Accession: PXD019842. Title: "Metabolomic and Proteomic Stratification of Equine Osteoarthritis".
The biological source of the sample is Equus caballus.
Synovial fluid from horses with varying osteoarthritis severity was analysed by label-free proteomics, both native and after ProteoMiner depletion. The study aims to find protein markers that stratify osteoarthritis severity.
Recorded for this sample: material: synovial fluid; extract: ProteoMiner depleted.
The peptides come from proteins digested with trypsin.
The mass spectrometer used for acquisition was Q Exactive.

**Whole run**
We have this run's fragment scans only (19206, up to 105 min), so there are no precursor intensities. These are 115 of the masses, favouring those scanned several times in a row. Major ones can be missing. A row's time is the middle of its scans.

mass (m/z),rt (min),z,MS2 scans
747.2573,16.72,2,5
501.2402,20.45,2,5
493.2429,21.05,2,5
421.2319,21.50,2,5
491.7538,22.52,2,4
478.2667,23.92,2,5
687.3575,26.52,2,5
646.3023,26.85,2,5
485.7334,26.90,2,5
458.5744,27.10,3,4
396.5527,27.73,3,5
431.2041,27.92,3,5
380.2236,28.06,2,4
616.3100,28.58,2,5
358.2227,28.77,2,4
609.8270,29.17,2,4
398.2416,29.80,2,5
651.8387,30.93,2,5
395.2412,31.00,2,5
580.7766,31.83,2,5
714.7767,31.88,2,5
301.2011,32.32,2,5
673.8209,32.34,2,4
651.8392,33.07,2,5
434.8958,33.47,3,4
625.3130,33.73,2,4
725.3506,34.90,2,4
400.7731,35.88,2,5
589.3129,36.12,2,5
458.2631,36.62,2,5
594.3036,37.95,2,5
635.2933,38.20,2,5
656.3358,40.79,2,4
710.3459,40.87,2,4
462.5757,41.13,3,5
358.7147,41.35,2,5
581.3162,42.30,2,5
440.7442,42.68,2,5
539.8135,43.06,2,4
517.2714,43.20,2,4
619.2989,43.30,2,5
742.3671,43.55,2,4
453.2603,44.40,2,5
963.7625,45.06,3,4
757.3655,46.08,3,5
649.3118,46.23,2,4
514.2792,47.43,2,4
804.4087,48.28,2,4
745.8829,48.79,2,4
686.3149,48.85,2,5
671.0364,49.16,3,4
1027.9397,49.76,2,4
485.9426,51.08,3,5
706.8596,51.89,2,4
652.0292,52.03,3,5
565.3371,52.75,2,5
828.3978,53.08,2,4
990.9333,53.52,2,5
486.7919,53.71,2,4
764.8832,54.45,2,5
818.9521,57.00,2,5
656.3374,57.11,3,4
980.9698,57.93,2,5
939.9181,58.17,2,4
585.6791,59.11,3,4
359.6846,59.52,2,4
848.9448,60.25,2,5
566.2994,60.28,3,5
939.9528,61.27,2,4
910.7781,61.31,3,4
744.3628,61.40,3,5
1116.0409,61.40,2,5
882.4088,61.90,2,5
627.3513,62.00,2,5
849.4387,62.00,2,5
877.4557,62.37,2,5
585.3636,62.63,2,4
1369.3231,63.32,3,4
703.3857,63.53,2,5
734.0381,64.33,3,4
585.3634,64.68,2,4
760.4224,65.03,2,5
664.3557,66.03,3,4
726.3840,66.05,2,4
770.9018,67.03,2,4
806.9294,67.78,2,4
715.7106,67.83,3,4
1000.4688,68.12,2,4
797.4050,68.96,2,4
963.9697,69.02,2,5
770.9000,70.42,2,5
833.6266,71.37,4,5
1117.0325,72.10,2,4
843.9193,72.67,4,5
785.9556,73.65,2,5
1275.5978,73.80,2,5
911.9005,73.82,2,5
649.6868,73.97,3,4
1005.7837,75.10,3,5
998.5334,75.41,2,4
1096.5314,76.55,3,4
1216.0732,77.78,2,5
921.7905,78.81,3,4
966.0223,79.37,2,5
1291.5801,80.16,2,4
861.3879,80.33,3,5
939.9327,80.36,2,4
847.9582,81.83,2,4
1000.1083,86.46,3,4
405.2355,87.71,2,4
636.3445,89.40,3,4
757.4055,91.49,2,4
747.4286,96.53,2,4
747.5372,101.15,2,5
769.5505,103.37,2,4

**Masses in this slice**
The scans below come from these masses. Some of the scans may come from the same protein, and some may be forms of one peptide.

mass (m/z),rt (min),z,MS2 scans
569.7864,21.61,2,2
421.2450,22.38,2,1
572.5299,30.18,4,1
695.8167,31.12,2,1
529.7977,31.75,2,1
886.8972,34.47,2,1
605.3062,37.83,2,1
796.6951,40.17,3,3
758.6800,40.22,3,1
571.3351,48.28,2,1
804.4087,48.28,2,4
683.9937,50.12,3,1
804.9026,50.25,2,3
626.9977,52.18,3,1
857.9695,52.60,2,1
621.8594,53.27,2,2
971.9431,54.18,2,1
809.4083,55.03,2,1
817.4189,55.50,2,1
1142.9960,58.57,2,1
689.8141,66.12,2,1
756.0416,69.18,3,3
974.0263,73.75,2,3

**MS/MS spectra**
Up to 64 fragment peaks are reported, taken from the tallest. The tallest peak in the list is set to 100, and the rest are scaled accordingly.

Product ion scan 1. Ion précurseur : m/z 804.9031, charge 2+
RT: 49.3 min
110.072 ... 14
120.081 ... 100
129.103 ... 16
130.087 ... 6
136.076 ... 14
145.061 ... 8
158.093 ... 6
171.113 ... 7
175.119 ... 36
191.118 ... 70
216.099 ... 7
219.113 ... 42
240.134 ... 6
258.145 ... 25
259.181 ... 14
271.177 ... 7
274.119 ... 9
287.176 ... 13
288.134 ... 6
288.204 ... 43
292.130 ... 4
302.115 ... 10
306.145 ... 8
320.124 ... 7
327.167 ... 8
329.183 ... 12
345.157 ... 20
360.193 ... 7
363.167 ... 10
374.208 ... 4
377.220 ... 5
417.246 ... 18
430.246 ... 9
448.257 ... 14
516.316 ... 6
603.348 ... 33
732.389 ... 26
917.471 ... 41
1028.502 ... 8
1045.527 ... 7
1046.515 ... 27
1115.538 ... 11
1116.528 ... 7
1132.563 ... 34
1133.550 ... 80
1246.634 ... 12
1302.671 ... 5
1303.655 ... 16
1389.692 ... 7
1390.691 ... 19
Assignment: AFSGLSQ[+0.9840]NAESVELR
Reliability: almost certain
Other candidates: none close
From: Thrombospondin-4 (THBS4, F7E0P3)
Peaks accounted for:
- 120.081: imm. F
- 1133.550: y10
- 191.118: a2
- 288.204: y2
- 219.113: b2
- 917.471: y8
- 175.119: y1
- 603.348: y5
- 1046.515: y9
- 732.389: y6
- 258.145: SGL internal
- 345.157: b4-H2O
- 1390.691: y13
- 417.246: y3
- 1303.655: y12
- 1246.634: y11
- 1115.538: y10-H2O
- 363.167: b4
- 274.119: FSG-H2O internal
- 306.145: b3
- 1028.502: y9-H2O
- 145.061: SG internal
- 1116.528: y10-NH3
- 171.113: GL internal
- 271.177: y2-NH3
- 240.134: SGL-H2O internal
- 516.316: y4
- 158.093: y1-NH3
- 288.134: b3-H2O
- 292.130: FSG internal

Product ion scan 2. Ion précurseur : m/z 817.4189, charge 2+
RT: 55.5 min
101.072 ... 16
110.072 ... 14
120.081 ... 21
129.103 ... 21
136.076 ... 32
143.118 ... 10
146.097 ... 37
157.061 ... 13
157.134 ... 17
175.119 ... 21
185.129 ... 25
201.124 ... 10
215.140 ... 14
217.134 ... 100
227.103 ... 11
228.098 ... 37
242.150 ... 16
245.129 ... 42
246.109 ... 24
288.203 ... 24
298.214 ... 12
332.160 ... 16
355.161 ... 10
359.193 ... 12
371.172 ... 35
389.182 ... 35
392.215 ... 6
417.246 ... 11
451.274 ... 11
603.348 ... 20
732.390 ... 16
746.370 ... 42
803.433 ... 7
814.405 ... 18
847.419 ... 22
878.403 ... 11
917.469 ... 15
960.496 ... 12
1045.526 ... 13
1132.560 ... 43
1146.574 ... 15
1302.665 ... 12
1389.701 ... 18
Relative to scan 1, the neutral mass is about 25.03 Da heavier. Recurring here: that scan's y1, y2, y3, y5, y6 and y8.
Assignment: [+26.0157]-AFSGLSQNAESVELR
Reliability: more likely than not
Other candidates: none close
From: Thrombospondin-4 (THBS4, F7E0P3), if the peptide is right
Peaks accounted for:
- 217.134: a2
- 1132.560: y10
- 245.129: b2
- 389.182: b4
- 371.172: b4-H2O
- 288.203: y2
- 175.119: y1
- 120.081: imm. F
- 603.348: y5
- 1389.701: y13
- 332.160: b3
- 101.072: imm. Q
- 732.390: y6
- 917.469: y8
- 1045.526: y9
- 1302.665: y12
- 417.246: y3
- 201.124: LS internal
- 803.433: y7

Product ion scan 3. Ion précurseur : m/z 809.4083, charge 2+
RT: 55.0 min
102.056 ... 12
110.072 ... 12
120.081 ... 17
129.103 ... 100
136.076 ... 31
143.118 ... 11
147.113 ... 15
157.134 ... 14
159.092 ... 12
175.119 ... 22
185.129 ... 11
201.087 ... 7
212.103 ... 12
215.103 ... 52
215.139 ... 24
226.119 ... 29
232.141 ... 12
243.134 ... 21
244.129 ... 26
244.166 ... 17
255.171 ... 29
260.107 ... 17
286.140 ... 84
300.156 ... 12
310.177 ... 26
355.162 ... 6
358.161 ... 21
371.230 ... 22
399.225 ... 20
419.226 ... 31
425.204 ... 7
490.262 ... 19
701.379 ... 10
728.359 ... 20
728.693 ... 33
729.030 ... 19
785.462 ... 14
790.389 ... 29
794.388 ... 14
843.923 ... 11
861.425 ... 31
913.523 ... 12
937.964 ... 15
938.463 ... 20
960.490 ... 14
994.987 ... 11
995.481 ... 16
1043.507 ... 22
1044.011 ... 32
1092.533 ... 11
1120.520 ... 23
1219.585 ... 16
Assignment: VDAIVC[+57.0215]VAGGWAGGSAK
Reliability: almost certain
Other candidates: none close
From: Dihydropteridine reductase (QDPR, F7DL71)
Peaks accounted for:
- 129.103: y1-H2O
- 286.140: b3
- 215.103: b2
- 419.226: y5
- 861.425: y10
- 790.389: y9
- 1120.520: y12
- 371.230: a4
- 399.225: b4
- 490.262: y6
- 1219.585: y13
- 147.113: y1
- 960.490: y11
- 159.092: imm. W
- 300.156: DAI internal

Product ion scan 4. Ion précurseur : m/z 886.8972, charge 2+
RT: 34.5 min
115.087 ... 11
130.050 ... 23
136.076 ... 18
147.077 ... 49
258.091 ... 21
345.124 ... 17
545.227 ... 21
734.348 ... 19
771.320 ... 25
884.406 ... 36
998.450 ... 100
Assignment: NC[+57.0215]RNPELNPC[+57.0215]SVNAQ
Reliability: highly likely
Other candidates: none close
From: Thrombospondin-4 (THBS4, F7E0P3)
Peaks accounted for:
- 998.450: b8
- 147.077: y1
- 884.406: b7
- 771.320: b6
- 130.050: y1-NH3
- 258.091: PC[+57.0215] internal
- 545.227: b4
- 345.124: PC[+57.0215]S internal

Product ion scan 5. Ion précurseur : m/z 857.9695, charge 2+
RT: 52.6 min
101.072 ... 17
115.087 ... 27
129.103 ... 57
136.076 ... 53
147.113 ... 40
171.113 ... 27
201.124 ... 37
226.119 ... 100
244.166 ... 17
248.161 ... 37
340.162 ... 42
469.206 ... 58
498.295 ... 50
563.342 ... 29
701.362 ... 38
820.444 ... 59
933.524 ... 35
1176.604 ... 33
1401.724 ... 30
Assignment: LSLPQNEIAADTTLTK
Reliability: almost certain
Other candidates: none close
From: Echinoderm microtubule-associated protein-like 4 (EML4, A0A9L0RAN3)
Peaks accounted for:
- 226.119: PQ internal
- 820.444: y8
- 469.206: PQNE internal
- 129.103: y1-H2O
- 340.162: PQN internal
- 147.113: y1
- 701.362: y13^2
- 201.124: b2
- 248.161: y2
- 933.524: y9
- 1176.604: y11
- 1401.724: y13
- 563.342: y5
- 101.072: imm. Q

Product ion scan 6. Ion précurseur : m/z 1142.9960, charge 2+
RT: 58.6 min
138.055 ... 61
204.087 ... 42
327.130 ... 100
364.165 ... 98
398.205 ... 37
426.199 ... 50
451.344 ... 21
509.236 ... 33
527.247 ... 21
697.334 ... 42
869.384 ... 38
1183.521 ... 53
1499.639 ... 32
Assignment: [+26.0157]-QGDVTC[+57.0215]VC[+57.0215]GVGWAGDGYIC[+57.0215]GK
Reliability: about even
Other candidates: none close
From: Thrombospondin-4 (THBS4, F7E0P3), if the peptide is right
Peaks accounted for:
- 327.130: b3
- 364.165: y3
- 1183.521: y11
- 426.199: b4
- 697.334: y6
- 869.384: y8
- 398.205: a4
- 509.236: b5-H2O
- 1499.639: y14
- 527.247: b5

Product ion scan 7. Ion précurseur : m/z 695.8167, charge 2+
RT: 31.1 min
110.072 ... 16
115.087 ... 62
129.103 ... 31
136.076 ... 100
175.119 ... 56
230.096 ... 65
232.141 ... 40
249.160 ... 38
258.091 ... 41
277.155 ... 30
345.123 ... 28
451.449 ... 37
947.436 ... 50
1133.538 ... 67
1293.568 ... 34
Assignment: PC[+57.0215]SVNAQC[+57.0215]IEGR
Reliability: almost certain
Other candidates: none close
From: Thrombospondin-4 (THBS4, F7E0P3)
Peaks accounted for:
- 1133.538: y10
- 230.096: a2
- 175.119: y1
- 947.436: y8
- 258.091: b2
- 232.141: y2
- 1293.568: y11
- 345.123: b3

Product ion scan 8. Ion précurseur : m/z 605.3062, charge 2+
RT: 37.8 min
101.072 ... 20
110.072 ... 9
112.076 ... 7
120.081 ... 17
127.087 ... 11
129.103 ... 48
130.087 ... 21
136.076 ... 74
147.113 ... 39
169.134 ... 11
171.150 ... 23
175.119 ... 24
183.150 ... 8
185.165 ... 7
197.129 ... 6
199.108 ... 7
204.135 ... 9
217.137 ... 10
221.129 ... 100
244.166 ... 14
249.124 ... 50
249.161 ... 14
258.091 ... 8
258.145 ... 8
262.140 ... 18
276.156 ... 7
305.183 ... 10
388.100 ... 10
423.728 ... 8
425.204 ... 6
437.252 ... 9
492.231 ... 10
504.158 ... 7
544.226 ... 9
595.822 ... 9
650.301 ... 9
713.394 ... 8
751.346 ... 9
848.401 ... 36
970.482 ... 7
Assignment: TFIPTTEDTGK
Reliability: almost certain
Other candidates: none close
From: Vascular cell adhesion protein 1 (VCAM1, F6WUE0)
Peaks accounted for:
- 221.129: a2
- 249.124: b2
- 129.103: y1-H2O
- 147.113: y1
- 848.401: y8
- 130.087: y1-NH3
- 120.081: imm. F
- 305.183: y3
- 544.226: PTTED internal
- 751.346: y7
- 650.301: y6
- 204.135: y2
- 199.108: PT internal

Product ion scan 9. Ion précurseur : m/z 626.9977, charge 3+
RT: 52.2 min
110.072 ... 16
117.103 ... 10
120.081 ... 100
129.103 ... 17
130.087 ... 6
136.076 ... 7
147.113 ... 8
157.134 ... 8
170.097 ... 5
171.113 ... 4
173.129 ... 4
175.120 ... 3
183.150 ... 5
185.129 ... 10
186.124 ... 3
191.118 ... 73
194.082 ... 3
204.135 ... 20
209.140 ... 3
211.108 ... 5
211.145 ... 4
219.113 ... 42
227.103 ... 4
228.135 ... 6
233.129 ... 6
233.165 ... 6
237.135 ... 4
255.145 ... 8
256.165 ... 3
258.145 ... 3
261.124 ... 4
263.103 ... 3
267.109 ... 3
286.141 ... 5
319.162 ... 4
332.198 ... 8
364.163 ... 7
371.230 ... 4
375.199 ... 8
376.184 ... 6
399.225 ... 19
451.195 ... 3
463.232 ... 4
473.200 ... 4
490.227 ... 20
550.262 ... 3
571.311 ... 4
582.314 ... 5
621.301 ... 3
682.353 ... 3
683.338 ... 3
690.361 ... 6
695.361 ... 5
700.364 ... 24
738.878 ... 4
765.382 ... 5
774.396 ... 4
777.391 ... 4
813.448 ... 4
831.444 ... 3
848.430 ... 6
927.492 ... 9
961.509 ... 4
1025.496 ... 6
Assignment: AFLASPEHVNLPINGN[+0.9840]GK
Reliability: almost certain
Other candidates: none close
From: Glutathione S-transferase (LOC100053249, F6VSN2)
Peaks accounted for:
- 120.081: imm. F
- 191.118: a2
- 219.113: b2
- 700.364: y7
- 204.135: y2
- 490.227: y5
- 129.103: y1-H2O
- 110.072: imm. H
- 185.129: LA internal
- 927.492: y9
- 147.113: y1
- 332.198: b3
- 157.134: LA-CO internal
- 364.163: PEH internal
- 228.135: NL internal
- 690.361: PEHVNL internal
- 130.087: y1-NH3
- 376.184: y4
- 582.314: y11^2
- 183.150: LP-CO internal
- 695.361: y13^2
- 813.448: y8
- 319.162: y3
- 473.200: y5-NH3
- 237.135: HV internal
- 227.103: PE internal
- 738.878: y14^2
- 211.145: LP internal
- 463.232: PEHV internal
- 774.396: y15^2
- 186.124: y2-H2O
- 451.195: SPEH internal
- 209.140: HV-CO internal
- 683.338: y7-NH3
- 267.109: EH internal

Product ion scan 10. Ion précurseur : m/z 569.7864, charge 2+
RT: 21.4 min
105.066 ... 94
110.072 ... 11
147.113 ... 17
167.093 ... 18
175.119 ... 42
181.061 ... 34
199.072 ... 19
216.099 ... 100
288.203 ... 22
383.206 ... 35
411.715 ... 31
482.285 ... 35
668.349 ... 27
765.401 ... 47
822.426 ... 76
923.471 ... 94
Assignment: SQTGPGEH[+57.0215]LR
Reliability: more likely than not
Other candidates: none close
From: Thrombospondin-4 (THBS4, F7E0P3), if the peptide is right
Peaks accounted for:
- 216.099: b2
- 923.471: y8
- 822.426: y7
- 765.401: y6
- 175.119: y1
- 383.206: y6^2
- 482.285: y3
- 411.715: y7^2
- 668.349: y5
- 288.203: y2
- 199.072: b2-NH3
- 110.072: imm. H

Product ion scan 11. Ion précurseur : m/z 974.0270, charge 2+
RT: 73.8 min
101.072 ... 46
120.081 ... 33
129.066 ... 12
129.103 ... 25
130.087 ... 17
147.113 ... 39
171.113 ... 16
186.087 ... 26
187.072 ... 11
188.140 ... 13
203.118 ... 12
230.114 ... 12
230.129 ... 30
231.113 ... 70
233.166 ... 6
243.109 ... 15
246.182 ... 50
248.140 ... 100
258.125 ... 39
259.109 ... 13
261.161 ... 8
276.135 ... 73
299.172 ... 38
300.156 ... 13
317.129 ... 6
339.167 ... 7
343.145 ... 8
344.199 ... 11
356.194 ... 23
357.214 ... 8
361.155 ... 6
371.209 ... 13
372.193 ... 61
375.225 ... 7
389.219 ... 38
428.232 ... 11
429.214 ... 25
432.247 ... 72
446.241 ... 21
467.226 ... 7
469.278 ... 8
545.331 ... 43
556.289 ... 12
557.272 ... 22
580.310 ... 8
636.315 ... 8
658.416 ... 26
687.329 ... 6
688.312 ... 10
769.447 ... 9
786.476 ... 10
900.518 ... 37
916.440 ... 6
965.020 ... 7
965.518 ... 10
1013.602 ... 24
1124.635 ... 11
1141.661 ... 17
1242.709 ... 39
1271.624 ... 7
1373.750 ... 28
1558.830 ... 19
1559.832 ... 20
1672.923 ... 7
Assignment: QFLGQMTQLNQLLGEVK
Reliability: almost certain
Other candidates: none close
From: Thrombospondin-4 (THBS4, F7E0P3)
Peaks accounted for:
- 248.140: a2
- 276.135: b2
- 432.247: y4
- 372.193: b3-NH3
- 246.182: y2
- 101.072: a1
- 545.331: y5
- 1242.709: y11
- 258.125: b2-H2O
- 147.113: y1
- 389.219: b3
- 299.172: LGQ internal
- 900.518: y8
- 120.081: imm. F
- 1373.750: y12
- 658.416: y6
- 186.087: GQ internal
- 429.214: b4-NH3
- 129.103: y1-H2O
- 1013.602: y9
- 356.194: QLN internal
- 557.272: b5-NH3
- 446.241: b4
- 1559.832: y14+i
- 1558.830: y14
- 1141.661: y10
- 130.087: y1-NH3
- 171.113: LG internal
- 243.109: NQ internal
- 259.109: b2-NH3
- 300.156: LGE internal
- 371.209: b3-H2O
- 230.114: TQ internal
- 556.289: b5-H2O
- 428.232: b4-H2O
- 1124.635: y10-NH3
- 187.072: GE internal
- 688.312: b6-NH3
- 786.476: y7
- 965.518: prec-NH3^2
- 769.447: y7-NH3
- 357.214: y3-H2O
- 469.278: LNQL internal
- 343.145: QMT-H2O internal
- 261.161: FL internal
- 965.020: prec-H2O^2
- 1271.624: b11-H2O
- 375.225: y3
- 233.166: FL-CO internal
- 361.155: QMT internal
- 687.329: b6-H2O
- 317.129: GQM internal
- 916.440: b8-H2O

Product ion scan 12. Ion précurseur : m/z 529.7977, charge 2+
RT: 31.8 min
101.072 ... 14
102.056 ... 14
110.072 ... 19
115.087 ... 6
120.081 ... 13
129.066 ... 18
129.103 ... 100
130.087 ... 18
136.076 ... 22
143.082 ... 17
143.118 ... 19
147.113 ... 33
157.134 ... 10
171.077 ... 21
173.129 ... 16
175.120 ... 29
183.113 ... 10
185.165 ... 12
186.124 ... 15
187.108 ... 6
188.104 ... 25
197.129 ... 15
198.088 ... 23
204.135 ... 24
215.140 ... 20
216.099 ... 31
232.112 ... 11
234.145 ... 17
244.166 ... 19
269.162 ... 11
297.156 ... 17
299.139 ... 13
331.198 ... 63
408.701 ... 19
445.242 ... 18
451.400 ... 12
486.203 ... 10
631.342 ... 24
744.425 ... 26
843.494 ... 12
Assignment: NTVISVNPSK
Reliability: almost certain
Other candidates: none close
From: Vascular cell adhesion protein 1 (VCAM1, F6WUE0)
Peaks accounted for:
- 129.103: y1-H2O
- 331.198: y3
- 147.113: y1
- 216.099: b2
- 744.425: y7
- 188.104: a2
- 631.342: y6
- 198.088: b2-H2O
- 130.087: y1-NH3
- 445.242: y4
- 297.156: b3-H2O
- 234.145: y2
- 843.494: y8

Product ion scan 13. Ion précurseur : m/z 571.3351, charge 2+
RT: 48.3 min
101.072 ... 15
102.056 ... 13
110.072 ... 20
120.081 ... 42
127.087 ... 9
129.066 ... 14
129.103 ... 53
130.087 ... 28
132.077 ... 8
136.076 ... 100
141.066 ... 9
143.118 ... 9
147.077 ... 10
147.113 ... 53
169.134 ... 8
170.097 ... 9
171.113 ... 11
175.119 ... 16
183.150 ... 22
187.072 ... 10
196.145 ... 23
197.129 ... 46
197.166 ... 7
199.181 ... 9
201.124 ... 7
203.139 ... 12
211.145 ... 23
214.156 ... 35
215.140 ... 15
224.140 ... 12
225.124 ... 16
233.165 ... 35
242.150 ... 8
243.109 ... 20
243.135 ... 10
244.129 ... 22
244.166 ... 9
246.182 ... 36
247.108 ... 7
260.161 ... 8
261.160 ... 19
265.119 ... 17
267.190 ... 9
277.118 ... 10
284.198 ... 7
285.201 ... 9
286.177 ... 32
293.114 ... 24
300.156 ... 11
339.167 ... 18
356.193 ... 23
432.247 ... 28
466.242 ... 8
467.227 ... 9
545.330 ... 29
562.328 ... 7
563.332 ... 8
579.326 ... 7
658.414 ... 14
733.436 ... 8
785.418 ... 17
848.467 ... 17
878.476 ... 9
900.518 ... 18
Relative to scan 11, this peptide measures about 805.38 Da lighter. Recurring here: scan 11's y1, y2, y4, y5, y6 and y8.
Assignment: QLNQLLGEVK
Reliability: almost certain
Other candidates: none close
From: Thrombospondin-4 (THBS4, F7E0P3)
Peaks accounted for:
- 129.103: y1-H2O
- 147.113: y1
- 246.182: y2
- 214.156: a2
- 545.330: y5
- 130.087: y1-NH3
- 432.247: y4
- 356.193: b3
- 339.167: b3-NH3
- 900.518: y8
- 225.124: b2-NH3
- 101.072: a1
- 658.414: y6
- 102.056: imm. E
- 224.140: b2-H2O
- 300.156: LGE internal
- 467.227: b4-NH3
- 878.476: b8-H2O
- 242.150: b2
- 466.242: b4-H2O
- 284.198: LLG internal
- 579.326: b5-H2O
- 562.328: prec-H2O^2

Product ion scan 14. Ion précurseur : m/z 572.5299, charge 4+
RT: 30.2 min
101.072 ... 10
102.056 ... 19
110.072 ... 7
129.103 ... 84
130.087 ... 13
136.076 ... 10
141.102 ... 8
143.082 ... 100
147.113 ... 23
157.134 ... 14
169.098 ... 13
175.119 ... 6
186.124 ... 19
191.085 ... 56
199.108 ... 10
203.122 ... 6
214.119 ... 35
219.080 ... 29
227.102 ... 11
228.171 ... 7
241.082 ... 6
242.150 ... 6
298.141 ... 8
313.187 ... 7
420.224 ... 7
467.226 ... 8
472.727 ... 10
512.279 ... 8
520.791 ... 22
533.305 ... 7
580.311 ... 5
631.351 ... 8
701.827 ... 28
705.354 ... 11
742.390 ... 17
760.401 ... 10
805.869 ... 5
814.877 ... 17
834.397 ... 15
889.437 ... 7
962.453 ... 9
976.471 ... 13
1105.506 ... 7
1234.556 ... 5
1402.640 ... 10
Assignment: SMVNVKPEPAEESEEAREQK
Reliability: almost certain
Other candidates: none close
From: Hsp90 co-chaperone Cdc37 (CDC37, A0A9L0S7L3)
Peaks accounted for:
- 129.103: y1-H2O
- 191.085: a2
- 219.080: b2
- 701.827: y12^2
- 147.113: y1
- 102.056: imm. E
- 814.877: y14^2
- 742.390: y6-H2O
- 976.471: y8
- 130.087: y1-NH3
- 101.072: imm. Q
- 760.401: y6
- 1402.640: y12
- 631.351: y5
- 298.141: EPA internal
- 313.187: VNV internal
- 1105.506: y9
- 889.437: y7
- 1234.556: y10
- 805.869: y14-H2O^2

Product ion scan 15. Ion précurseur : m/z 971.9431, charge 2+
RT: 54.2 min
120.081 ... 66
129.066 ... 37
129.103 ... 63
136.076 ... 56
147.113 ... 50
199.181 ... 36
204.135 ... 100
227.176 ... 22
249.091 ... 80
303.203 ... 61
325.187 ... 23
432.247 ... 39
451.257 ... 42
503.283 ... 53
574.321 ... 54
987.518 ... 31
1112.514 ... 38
Assignment: M[+15.9949]TDSFTEQADQVAAEVGK
Reliability: highly likely
Other candidates: none close
From: Dihydropteridine reductase (QDPR, F7DL71)
Peaks accounted for:
- 204.135: y2
- 249.091: b2
- 120.081: imm. F
- 129.103: y1-H2O
- 303.203: y3
- 574.321: y6
- 503.283: y5
- 147.113: y1
- 432.247: y4
- 987.518: y10

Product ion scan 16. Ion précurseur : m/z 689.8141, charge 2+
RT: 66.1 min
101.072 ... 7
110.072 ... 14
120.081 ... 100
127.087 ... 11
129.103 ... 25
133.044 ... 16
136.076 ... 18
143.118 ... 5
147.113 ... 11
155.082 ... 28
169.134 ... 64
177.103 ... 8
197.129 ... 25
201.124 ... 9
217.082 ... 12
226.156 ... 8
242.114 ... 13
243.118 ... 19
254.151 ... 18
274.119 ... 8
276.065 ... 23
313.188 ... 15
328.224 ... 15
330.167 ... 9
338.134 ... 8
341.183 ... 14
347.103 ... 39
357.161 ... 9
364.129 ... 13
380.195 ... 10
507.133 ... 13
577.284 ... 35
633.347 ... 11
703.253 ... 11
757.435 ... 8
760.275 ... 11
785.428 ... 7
Assignment: C[+57.0215]DAC[+57.0215]PVGFSGPVL
Reliability: almost certain
Other candidates: none close
From: Thrombospondin-4 (THBS4, F7E0P3)
Peaks accounted for:
- 120.081: imm. F
- 347.103: b3
- 276.065: b2
- 254.151: PVG internal
- 133.044: a1
- 328.224: y3
- 341.183: SGPV internal
- 507.133: b4
- 242.114: SGP internal
- 760.275: b7
- 703.253: b6
- 357.161: C[+57.0215]PV internal

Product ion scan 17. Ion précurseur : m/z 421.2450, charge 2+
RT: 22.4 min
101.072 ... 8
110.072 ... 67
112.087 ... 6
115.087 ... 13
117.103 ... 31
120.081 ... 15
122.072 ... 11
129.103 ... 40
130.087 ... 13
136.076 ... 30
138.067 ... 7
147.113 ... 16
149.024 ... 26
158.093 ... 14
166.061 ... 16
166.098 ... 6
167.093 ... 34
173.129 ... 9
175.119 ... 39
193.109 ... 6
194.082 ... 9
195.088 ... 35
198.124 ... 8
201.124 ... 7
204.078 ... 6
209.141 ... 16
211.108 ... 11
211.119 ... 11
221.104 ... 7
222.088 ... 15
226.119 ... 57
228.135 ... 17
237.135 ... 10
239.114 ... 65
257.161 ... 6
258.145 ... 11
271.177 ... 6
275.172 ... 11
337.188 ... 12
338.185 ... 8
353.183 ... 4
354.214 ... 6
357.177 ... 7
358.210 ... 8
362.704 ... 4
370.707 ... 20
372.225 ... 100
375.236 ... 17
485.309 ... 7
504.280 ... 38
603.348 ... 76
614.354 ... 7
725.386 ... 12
Assignment: VQEIPQK
Reliability: almost certain
Other candidates: none close
From: GDP-mannose 4,6 dehydratase (GMDS, A0A5F5PIR7)
Peaks accounted for:
- 372.225: y3
- 129.103: y1-H2O
- 228.135: b2
- 147.113: y1
- 130.087: y1-NH3
- 725.386: y6-NH3
- 258.145: y2-NH3
- 211.108: b2-NH3
- 275.172: y2
- 101.072: imm. Q
- 357.177: b3
- 485.309: y4
- 614.354: y5
- 257.161: y2-H2O
- 354.214: y3-H2O
- 362.704: y6-H2O^2

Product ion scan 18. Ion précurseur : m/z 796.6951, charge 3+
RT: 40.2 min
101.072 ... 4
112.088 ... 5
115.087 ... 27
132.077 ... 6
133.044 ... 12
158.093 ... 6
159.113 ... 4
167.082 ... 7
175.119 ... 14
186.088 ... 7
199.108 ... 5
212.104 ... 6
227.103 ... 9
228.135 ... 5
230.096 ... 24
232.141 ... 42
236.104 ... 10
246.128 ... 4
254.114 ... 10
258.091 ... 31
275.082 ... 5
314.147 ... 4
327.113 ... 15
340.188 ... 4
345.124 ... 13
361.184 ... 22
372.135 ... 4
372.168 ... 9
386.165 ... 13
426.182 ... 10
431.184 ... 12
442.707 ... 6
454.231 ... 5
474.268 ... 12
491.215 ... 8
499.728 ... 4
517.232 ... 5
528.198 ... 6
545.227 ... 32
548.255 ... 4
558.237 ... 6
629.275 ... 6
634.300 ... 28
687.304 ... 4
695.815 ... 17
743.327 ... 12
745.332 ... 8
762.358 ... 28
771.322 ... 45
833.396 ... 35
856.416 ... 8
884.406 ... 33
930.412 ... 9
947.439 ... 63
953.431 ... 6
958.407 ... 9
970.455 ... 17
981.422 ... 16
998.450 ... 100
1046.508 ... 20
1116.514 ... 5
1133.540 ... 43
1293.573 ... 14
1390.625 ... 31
Against scan 4, the neutral mass is about 615.28 Da heavier. The peaks in common include that scan's b4, b6, b7 and b8. Moved by the same mass: that scan's y1 to 762.358 (y6 here).
Assignment: NC[+57.0215]RNPELNPC[+57.0215]SVNAQC[+57.0215]IEGR
Reliability: almost certain
Other candidates: none close
From: Thrombospondin-4 (THBS4, F7E0P3)
Peaks accounted for:
- 998.450: b8
- 947.439: y8
- 771.322: b6
- 1133.540: y10
- 232.141: y2
- 833.396: y7
- 884.406: b7
- 545.227: b4
- 258.091: PC[+57.0215] internal
- 1390.625: y12
- 762.358: y6
- 634.300: y5
- 230.096: PC[+57.0215]-CO internal
- 361.184: y3
- 1046.508: y9
- 695.815: y12^2
- 970.455: a8
- 981.422: b8-NH3
- 327.113: PC[+57.0215]S-H2O internal
- 1293.573: y11
- 175.119: y1
- 345.124: PC[+57.0215]S internal
- 386.165: b6^2
- 474.268: y4
- 133.044: imm. C(cam)
- 431.184: b3
- 743.327: a6
- 930.412: y8-NH3
- 227.103: PE internal
- 856.416: a7
- 745.332: y6-NH3
- 491.215: b8-NH3^2
- 186.088: NA internal
- 528.198: b4-NH3
- 158.093: y1-NH3
- 629.275: PC[+57.0215]SVNA internal
- 558.237: PC[+57.0215]SVN internal
- 442.707: b7^2
- 212.104: NP internal
- 275.082: b2
- 112.088: imm. R-NH3
- 228.135: LN internal
- 517.232: a4
- 199.108: PE-CO internal
- 1116.514: y10-NH3
- 454.231: NPEL internal
- 499.728: b8^2
- 548.255: b9^2
- 372.135: NPC[+57.0215] internal
- 340.188: PEL internal
- 101.072: imm. Q
- 687.304: y12-NH3^2
- 314.147: NAQ internal

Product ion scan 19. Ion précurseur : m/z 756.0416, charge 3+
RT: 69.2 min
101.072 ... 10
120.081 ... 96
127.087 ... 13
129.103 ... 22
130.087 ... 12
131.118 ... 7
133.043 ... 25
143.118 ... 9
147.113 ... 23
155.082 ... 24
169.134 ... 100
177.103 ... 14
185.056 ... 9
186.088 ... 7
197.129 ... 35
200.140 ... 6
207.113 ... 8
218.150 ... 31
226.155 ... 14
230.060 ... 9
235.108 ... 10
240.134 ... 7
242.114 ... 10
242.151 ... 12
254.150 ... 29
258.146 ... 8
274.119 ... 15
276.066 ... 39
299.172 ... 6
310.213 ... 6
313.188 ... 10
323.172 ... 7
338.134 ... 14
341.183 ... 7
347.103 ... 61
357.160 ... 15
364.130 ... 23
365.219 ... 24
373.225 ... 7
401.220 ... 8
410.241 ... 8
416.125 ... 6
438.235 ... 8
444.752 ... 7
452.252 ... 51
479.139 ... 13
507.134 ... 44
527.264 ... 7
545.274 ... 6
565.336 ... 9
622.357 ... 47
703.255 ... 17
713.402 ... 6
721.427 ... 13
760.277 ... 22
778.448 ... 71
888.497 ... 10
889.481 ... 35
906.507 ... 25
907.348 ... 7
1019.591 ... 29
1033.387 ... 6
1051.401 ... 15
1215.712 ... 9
Relative to scan 16, this peptide measures about 887.49 Da heavier. Recurring here: scan 16's b2, b3, b4, b6 and b7. Shifted by that mass: scan 16's y3 to 1215.712 (y12 here).
Assignment: C[+57.0215]DAC[+57.0215]PVGFSGPVLQGVGISFAK
Reliability: almost certain
Other candidates: none close
From: Thrombospondin-4 (THBS4, F7E0P3)
Peaks accounted for:
- 169.134: PV-CO internal
- 120.081: imm. F
- 778.448: y8
- 347.103: b3
- 452.252: y4
- 622.357: y6
- 507.134: b4
- 276.066: b2
- 197.129: PV internal
- 889.481: y9-NH3
- 218.150: y2
- 1019.591: y10
- 254.150: PVG internal
- 906.507: y9
- 133.043: a1
- 155.082: GP internal
- 365.219: y3
- 147.113: y1
- 760.277: b7
- 129.103: y1-H2O
- 703.255: b6
- 357.160: C[+57.0215]PV internal
- 1051.401: b10
- 127.087: GP-CO internal
- 479.139: a4
- 721.427: y7
- 130.087: y1-NH3
- 242.151: LQ internal
- 242.114: SGP internal
- 101.072: imm. Q
- 235.108: FS internal
- 888.497: y9-H2O
- 565.336: y5
- 1215.712: y12
- 258.146: GIS internal
- 207.113: FS-CO internal
- 401.220: PVGF internal
- 907.348: b8
- 240.134: GIS-H2O internal
- 444.752: y9-H2O^2
- 341.183: SGPV internal
- 186.088: QG internal
- 545.274: PVGFSG internal
- 1033.387: b10-H2O
- 310.213: PVL internal
- 299.172: LQG internal
- 200.140: y2-H2O

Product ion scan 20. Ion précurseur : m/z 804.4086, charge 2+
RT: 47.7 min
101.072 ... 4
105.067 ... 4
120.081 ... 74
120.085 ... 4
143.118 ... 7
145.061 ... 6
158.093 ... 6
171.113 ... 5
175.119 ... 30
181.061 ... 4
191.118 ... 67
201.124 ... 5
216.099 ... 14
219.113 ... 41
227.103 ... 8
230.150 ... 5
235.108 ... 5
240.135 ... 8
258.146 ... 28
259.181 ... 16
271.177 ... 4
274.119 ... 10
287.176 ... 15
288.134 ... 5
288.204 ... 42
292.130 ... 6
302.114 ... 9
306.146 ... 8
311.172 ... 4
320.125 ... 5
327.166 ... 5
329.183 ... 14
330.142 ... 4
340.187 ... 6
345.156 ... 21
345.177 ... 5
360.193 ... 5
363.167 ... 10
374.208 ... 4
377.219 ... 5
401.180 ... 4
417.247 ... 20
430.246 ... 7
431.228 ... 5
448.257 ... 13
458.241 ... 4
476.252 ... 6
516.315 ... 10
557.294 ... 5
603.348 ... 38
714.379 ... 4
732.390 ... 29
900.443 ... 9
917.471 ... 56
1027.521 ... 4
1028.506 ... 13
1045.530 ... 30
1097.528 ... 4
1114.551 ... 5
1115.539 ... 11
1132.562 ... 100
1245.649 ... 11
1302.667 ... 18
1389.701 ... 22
Compared with scan 1, this peptide measures about 0.99 Da lighter. Shared peaks include scan 1's b4, y1, y2, y3, y4, y5, y6 and y8. Shifted by that mass: that scan's y9 to 1045.530, y10 to 1132.562, y11 to 1245.649, y12 to 1302.667, y13 to 1389.701.
Assignment: AFSGLSQNAESVELR
Reliability: almost certain
Other candidates: none close
From: Thrombospondin-4 (THBS4, F7E0P3)
Peaks accounted for:
- 1132.562: y10
- 120.081: imm. F
- 191.118: a2
- 917.471: y8
- 288.204: y2
- 219.113: b2
- 603.348: y5
- 1045.530: y9
- 175.119: y1
- 732.390: y6
- 258.146: SGL internal
- 1389.701: y13
- 345.156: b4-H2O
- 417.247: y3
- 1302.667: y12
- 216.099: SQ internal
- 329.183: LSQ internal
- 1028.506: y9-NH3
- 448.257: a5
- 1115.539: y10-NH3
- 1245.649: y11
- 363.167: b4
- 274.119: FSG-H2O internal
- 516.315: y4
- 900.443: y8-NH3
- 306.146: b3
- 240.135: SGL-H2O internal
- 143.118: GL-CO internal
- 158.093: y1-NH3
- 145.061: SG internal
- 292.130: FSG internal
- 476.252: b5
- 1114.551: y10-H2O
- 235.108: FS internal
- 288.134: b3-H2O
- 171.113: GL internal
- 201.124: LS internal
- 345.177: SGLS internal
- 311.172: LSQ-H2O internal
- 271.177: y2-NH3
- 1027.521: y9-H2O
- 714.379: y6-H2O
- 401.180: SQNA internal
- 101.072: imm. Q
- 330.142: SQN internal
- 458.241: b5-H2O

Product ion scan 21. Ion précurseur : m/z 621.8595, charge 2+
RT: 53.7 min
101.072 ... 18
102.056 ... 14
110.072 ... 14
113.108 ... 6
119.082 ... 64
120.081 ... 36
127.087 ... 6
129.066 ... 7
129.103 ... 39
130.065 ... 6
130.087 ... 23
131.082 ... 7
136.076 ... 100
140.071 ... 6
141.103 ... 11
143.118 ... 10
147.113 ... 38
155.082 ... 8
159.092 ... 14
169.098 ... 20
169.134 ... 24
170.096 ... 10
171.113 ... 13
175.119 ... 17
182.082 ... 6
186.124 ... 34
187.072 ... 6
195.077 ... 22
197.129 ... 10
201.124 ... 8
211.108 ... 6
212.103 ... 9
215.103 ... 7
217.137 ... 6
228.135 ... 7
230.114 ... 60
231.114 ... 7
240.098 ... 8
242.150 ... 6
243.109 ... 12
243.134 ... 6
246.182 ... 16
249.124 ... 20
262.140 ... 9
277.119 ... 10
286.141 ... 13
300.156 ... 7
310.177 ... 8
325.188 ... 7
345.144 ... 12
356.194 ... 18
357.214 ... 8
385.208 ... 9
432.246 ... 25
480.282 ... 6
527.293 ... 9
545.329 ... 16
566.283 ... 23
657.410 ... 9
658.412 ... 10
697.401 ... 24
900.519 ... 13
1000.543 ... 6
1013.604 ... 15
Relative to scan 13, this peptide measures about 101.05 Da heavier. The peaks in common include scan 13's y1, y2, y4, y5, y6 and y8.
Assignment: TQLNQLLGEVK
Reliability: almost certain
Other candidates: none close
From: Thrombospondin-4 (THBS4, F7E0P3)
Peaks accounted for:
- 230.114: b2
- 129.103: y1-H2O
- 147.113: y1
- 432.246: y4
- 130.087: y1-NH3
- 356.194: QLN internal
- 101.072: imm. Q
- 246.182: y2
- 545.329: y5
- 1013.604: y9
- 102.056: imm. E
- 286.141: GEV internal
- 900.519: y8
- 658.412: y6
- 212.103: b2-H2O
- 357.214: y3-H2O
- 300.156: LGE internal
- 325.188: b3-H2O

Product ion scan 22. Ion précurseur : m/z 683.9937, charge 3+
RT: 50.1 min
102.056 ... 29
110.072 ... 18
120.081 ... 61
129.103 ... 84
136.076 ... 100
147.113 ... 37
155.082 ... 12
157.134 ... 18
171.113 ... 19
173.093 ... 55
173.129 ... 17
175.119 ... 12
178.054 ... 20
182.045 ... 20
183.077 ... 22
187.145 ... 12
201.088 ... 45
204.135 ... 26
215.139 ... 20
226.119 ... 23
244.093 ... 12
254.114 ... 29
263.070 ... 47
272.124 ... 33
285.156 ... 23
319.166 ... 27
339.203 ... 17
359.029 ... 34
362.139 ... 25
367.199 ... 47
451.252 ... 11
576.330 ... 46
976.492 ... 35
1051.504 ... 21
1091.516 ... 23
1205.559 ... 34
Assignment: EAALVDM[+15.9949]VNDGVEDLRC[+57.0215]K
Reliability: highly likely
Other candidates: none close
From: Glutathione S-transferase (LOC100053249, F6VSN2)
Peaks accounted for:
- 129.103: y1-H2O
- 173.093: a2
- 367.199: b4-H2O
- 576.330: y4
- 201.088: b2
- 147.113: y1
- 976.492: y8
- 1205.559: y10
- 272.124: b3
- 102.056: a1
- 254.114: b3-H2O
- 362.139: VDM[+15.9949] internal
- 1091.516: y9
- 183.077: b2-H2O

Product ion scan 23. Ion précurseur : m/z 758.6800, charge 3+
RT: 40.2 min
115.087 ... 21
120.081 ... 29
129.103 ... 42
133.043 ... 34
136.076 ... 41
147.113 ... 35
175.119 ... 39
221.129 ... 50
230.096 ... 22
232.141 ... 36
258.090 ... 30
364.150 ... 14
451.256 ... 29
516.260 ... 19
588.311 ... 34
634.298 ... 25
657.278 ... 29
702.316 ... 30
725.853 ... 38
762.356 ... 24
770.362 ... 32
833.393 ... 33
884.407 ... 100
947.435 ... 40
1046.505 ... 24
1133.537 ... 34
Against scan 18, this peptide measures about 114.05 Da lighter. Shared peaks include scan 18's y1, y2, y5, y6, y7, y8, y9 and y10. Shifted by that mass: that scan's b6 to 657.278 (b5 here), b7 to 770.362 (b6 here), b8 to 884.407 (b7 here).
Assignment: C[+57.0215]RNPELNPC[+57.0215]SVNAQC[+57.0215]IEGR
Reliability: almost certain
Other candidates: none close
From: Thrombospondin-4 (THBS4, F7E0P3)
Peaks accounted for:
- 884.407: b7
- 947.435: y8
- 175.119: y1
- 232.141: y2
- 133.043: a1
- 1133.537: y10
- 833.393: y7
- 770.362: b6
- 258.090: PC[+57.0215] internal
- 657.278: b5
- 634.298: y5
- 1046.505: y9
- 762.356: y6
- 230.096: PC[+57.0215]-CO internal

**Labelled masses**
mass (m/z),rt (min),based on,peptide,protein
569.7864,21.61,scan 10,SQTGPGEH[+57.0215]LR (uncertain),"THBS4, if the peptide is right"
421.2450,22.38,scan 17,VQEIPQK,GMDS
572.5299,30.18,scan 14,SMVNVKPEPAEESEEAREQK,CDC37
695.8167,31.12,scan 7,PC[+57.0215]SVNAQC[+57.0215]IEGR,THBS4
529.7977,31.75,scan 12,NTVISVNPSK,VCAM1
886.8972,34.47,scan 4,NC[+57.0215]RNPELNPC[+57.0215]SVNAQ,THBS4
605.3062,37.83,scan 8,TFIPTTEDTGK,VCAM1
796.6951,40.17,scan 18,NC[+57.0215]RNPELNPC[+57.0215]SVNAQC[+57.0215]IEGR,THBS4
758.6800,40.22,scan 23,C[+57.0215]RNPELNPC[+57.0215]SVNAQC[+57.0215]IEGR,THBS4
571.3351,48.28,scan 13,QLNQLLGEVK,THBS4
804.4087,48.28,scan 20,AFSGLSQNAESVELR,THBS4
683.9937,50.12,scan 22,EAALVDM[+15.9949]VNDGVEDLRC[+57.0215]K,Glutathione S-transferase (F6VSN2)
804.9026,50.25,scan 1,AFSGLSQ[+0.9840]NAESVELR,THBS4
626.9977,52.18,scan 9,AFLASPEHVNLPINGN[+0.9840]GK,Glutathione S-transferase (F6VSN2)
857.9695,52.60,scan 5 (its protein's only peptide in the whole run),LSLPQNEIAADTTLTK,EML4 (rests on one peptide)
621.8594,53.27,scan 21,TQLNQLLGEVK,THBS4
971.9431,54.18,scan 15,M[+15.9949]TDSFTEQADQVAAEVGK,QDPR
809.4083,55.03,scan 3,VDAIVC[+57.0215]VAGGWAGGSAK,QDPR
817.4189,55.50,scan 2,[+26.0157]-AFSGLSQNAESVELR (uncertain),"THBS4, if the peptide is right"
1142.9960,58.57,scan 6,[+26.0157]-QGDVTC[+57.0215]VC[+57.0215]GVGWAGDGYIC[+57.0215]GK (only a guess),"THBS4, if the peptide is right"
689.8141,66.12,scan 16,C[+57.0215]DAC[+57.0215]PVGFSGPVL,THBS4
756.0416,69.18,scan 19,C[+57.0215]DAC[+57.0215]PVGFSGPVLQGVGISFAK,THBS4
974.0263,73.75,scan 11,QFLGQMTQLNQLLGEVK,THBS4

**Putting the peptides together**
- Scans 1, 4, 7, 11, 13, 16, 18, 19, 20, 21 and 23: 10 peptides of Thrombospondin-4 (THBS4, F7E0P3). These scans cover residues 159-173, 222-238, 350-371 and 423-442 of its 961 residues. Scans 2, 6 and 10 may belong here too.
- Scans 3 and 15: 2 peptides of Dihydropteridine reductase (QDPR, F7DL71). These scans cover residues 54-71 and 78-94 of its 214 residues.
- Scans 8 and 12: 2 peptides of Vascular cell adhesion protein 1 (VCAM1, F6WUE0). These scans cover residues 265-274 and 509-519 of its 779 residues.
- Scans 9 and 22: 2 peptides of Glutathione S-transferase (LOC100053249, F6VSN2). These scans cover residues 96-113 and 202-219 of its 220 residues.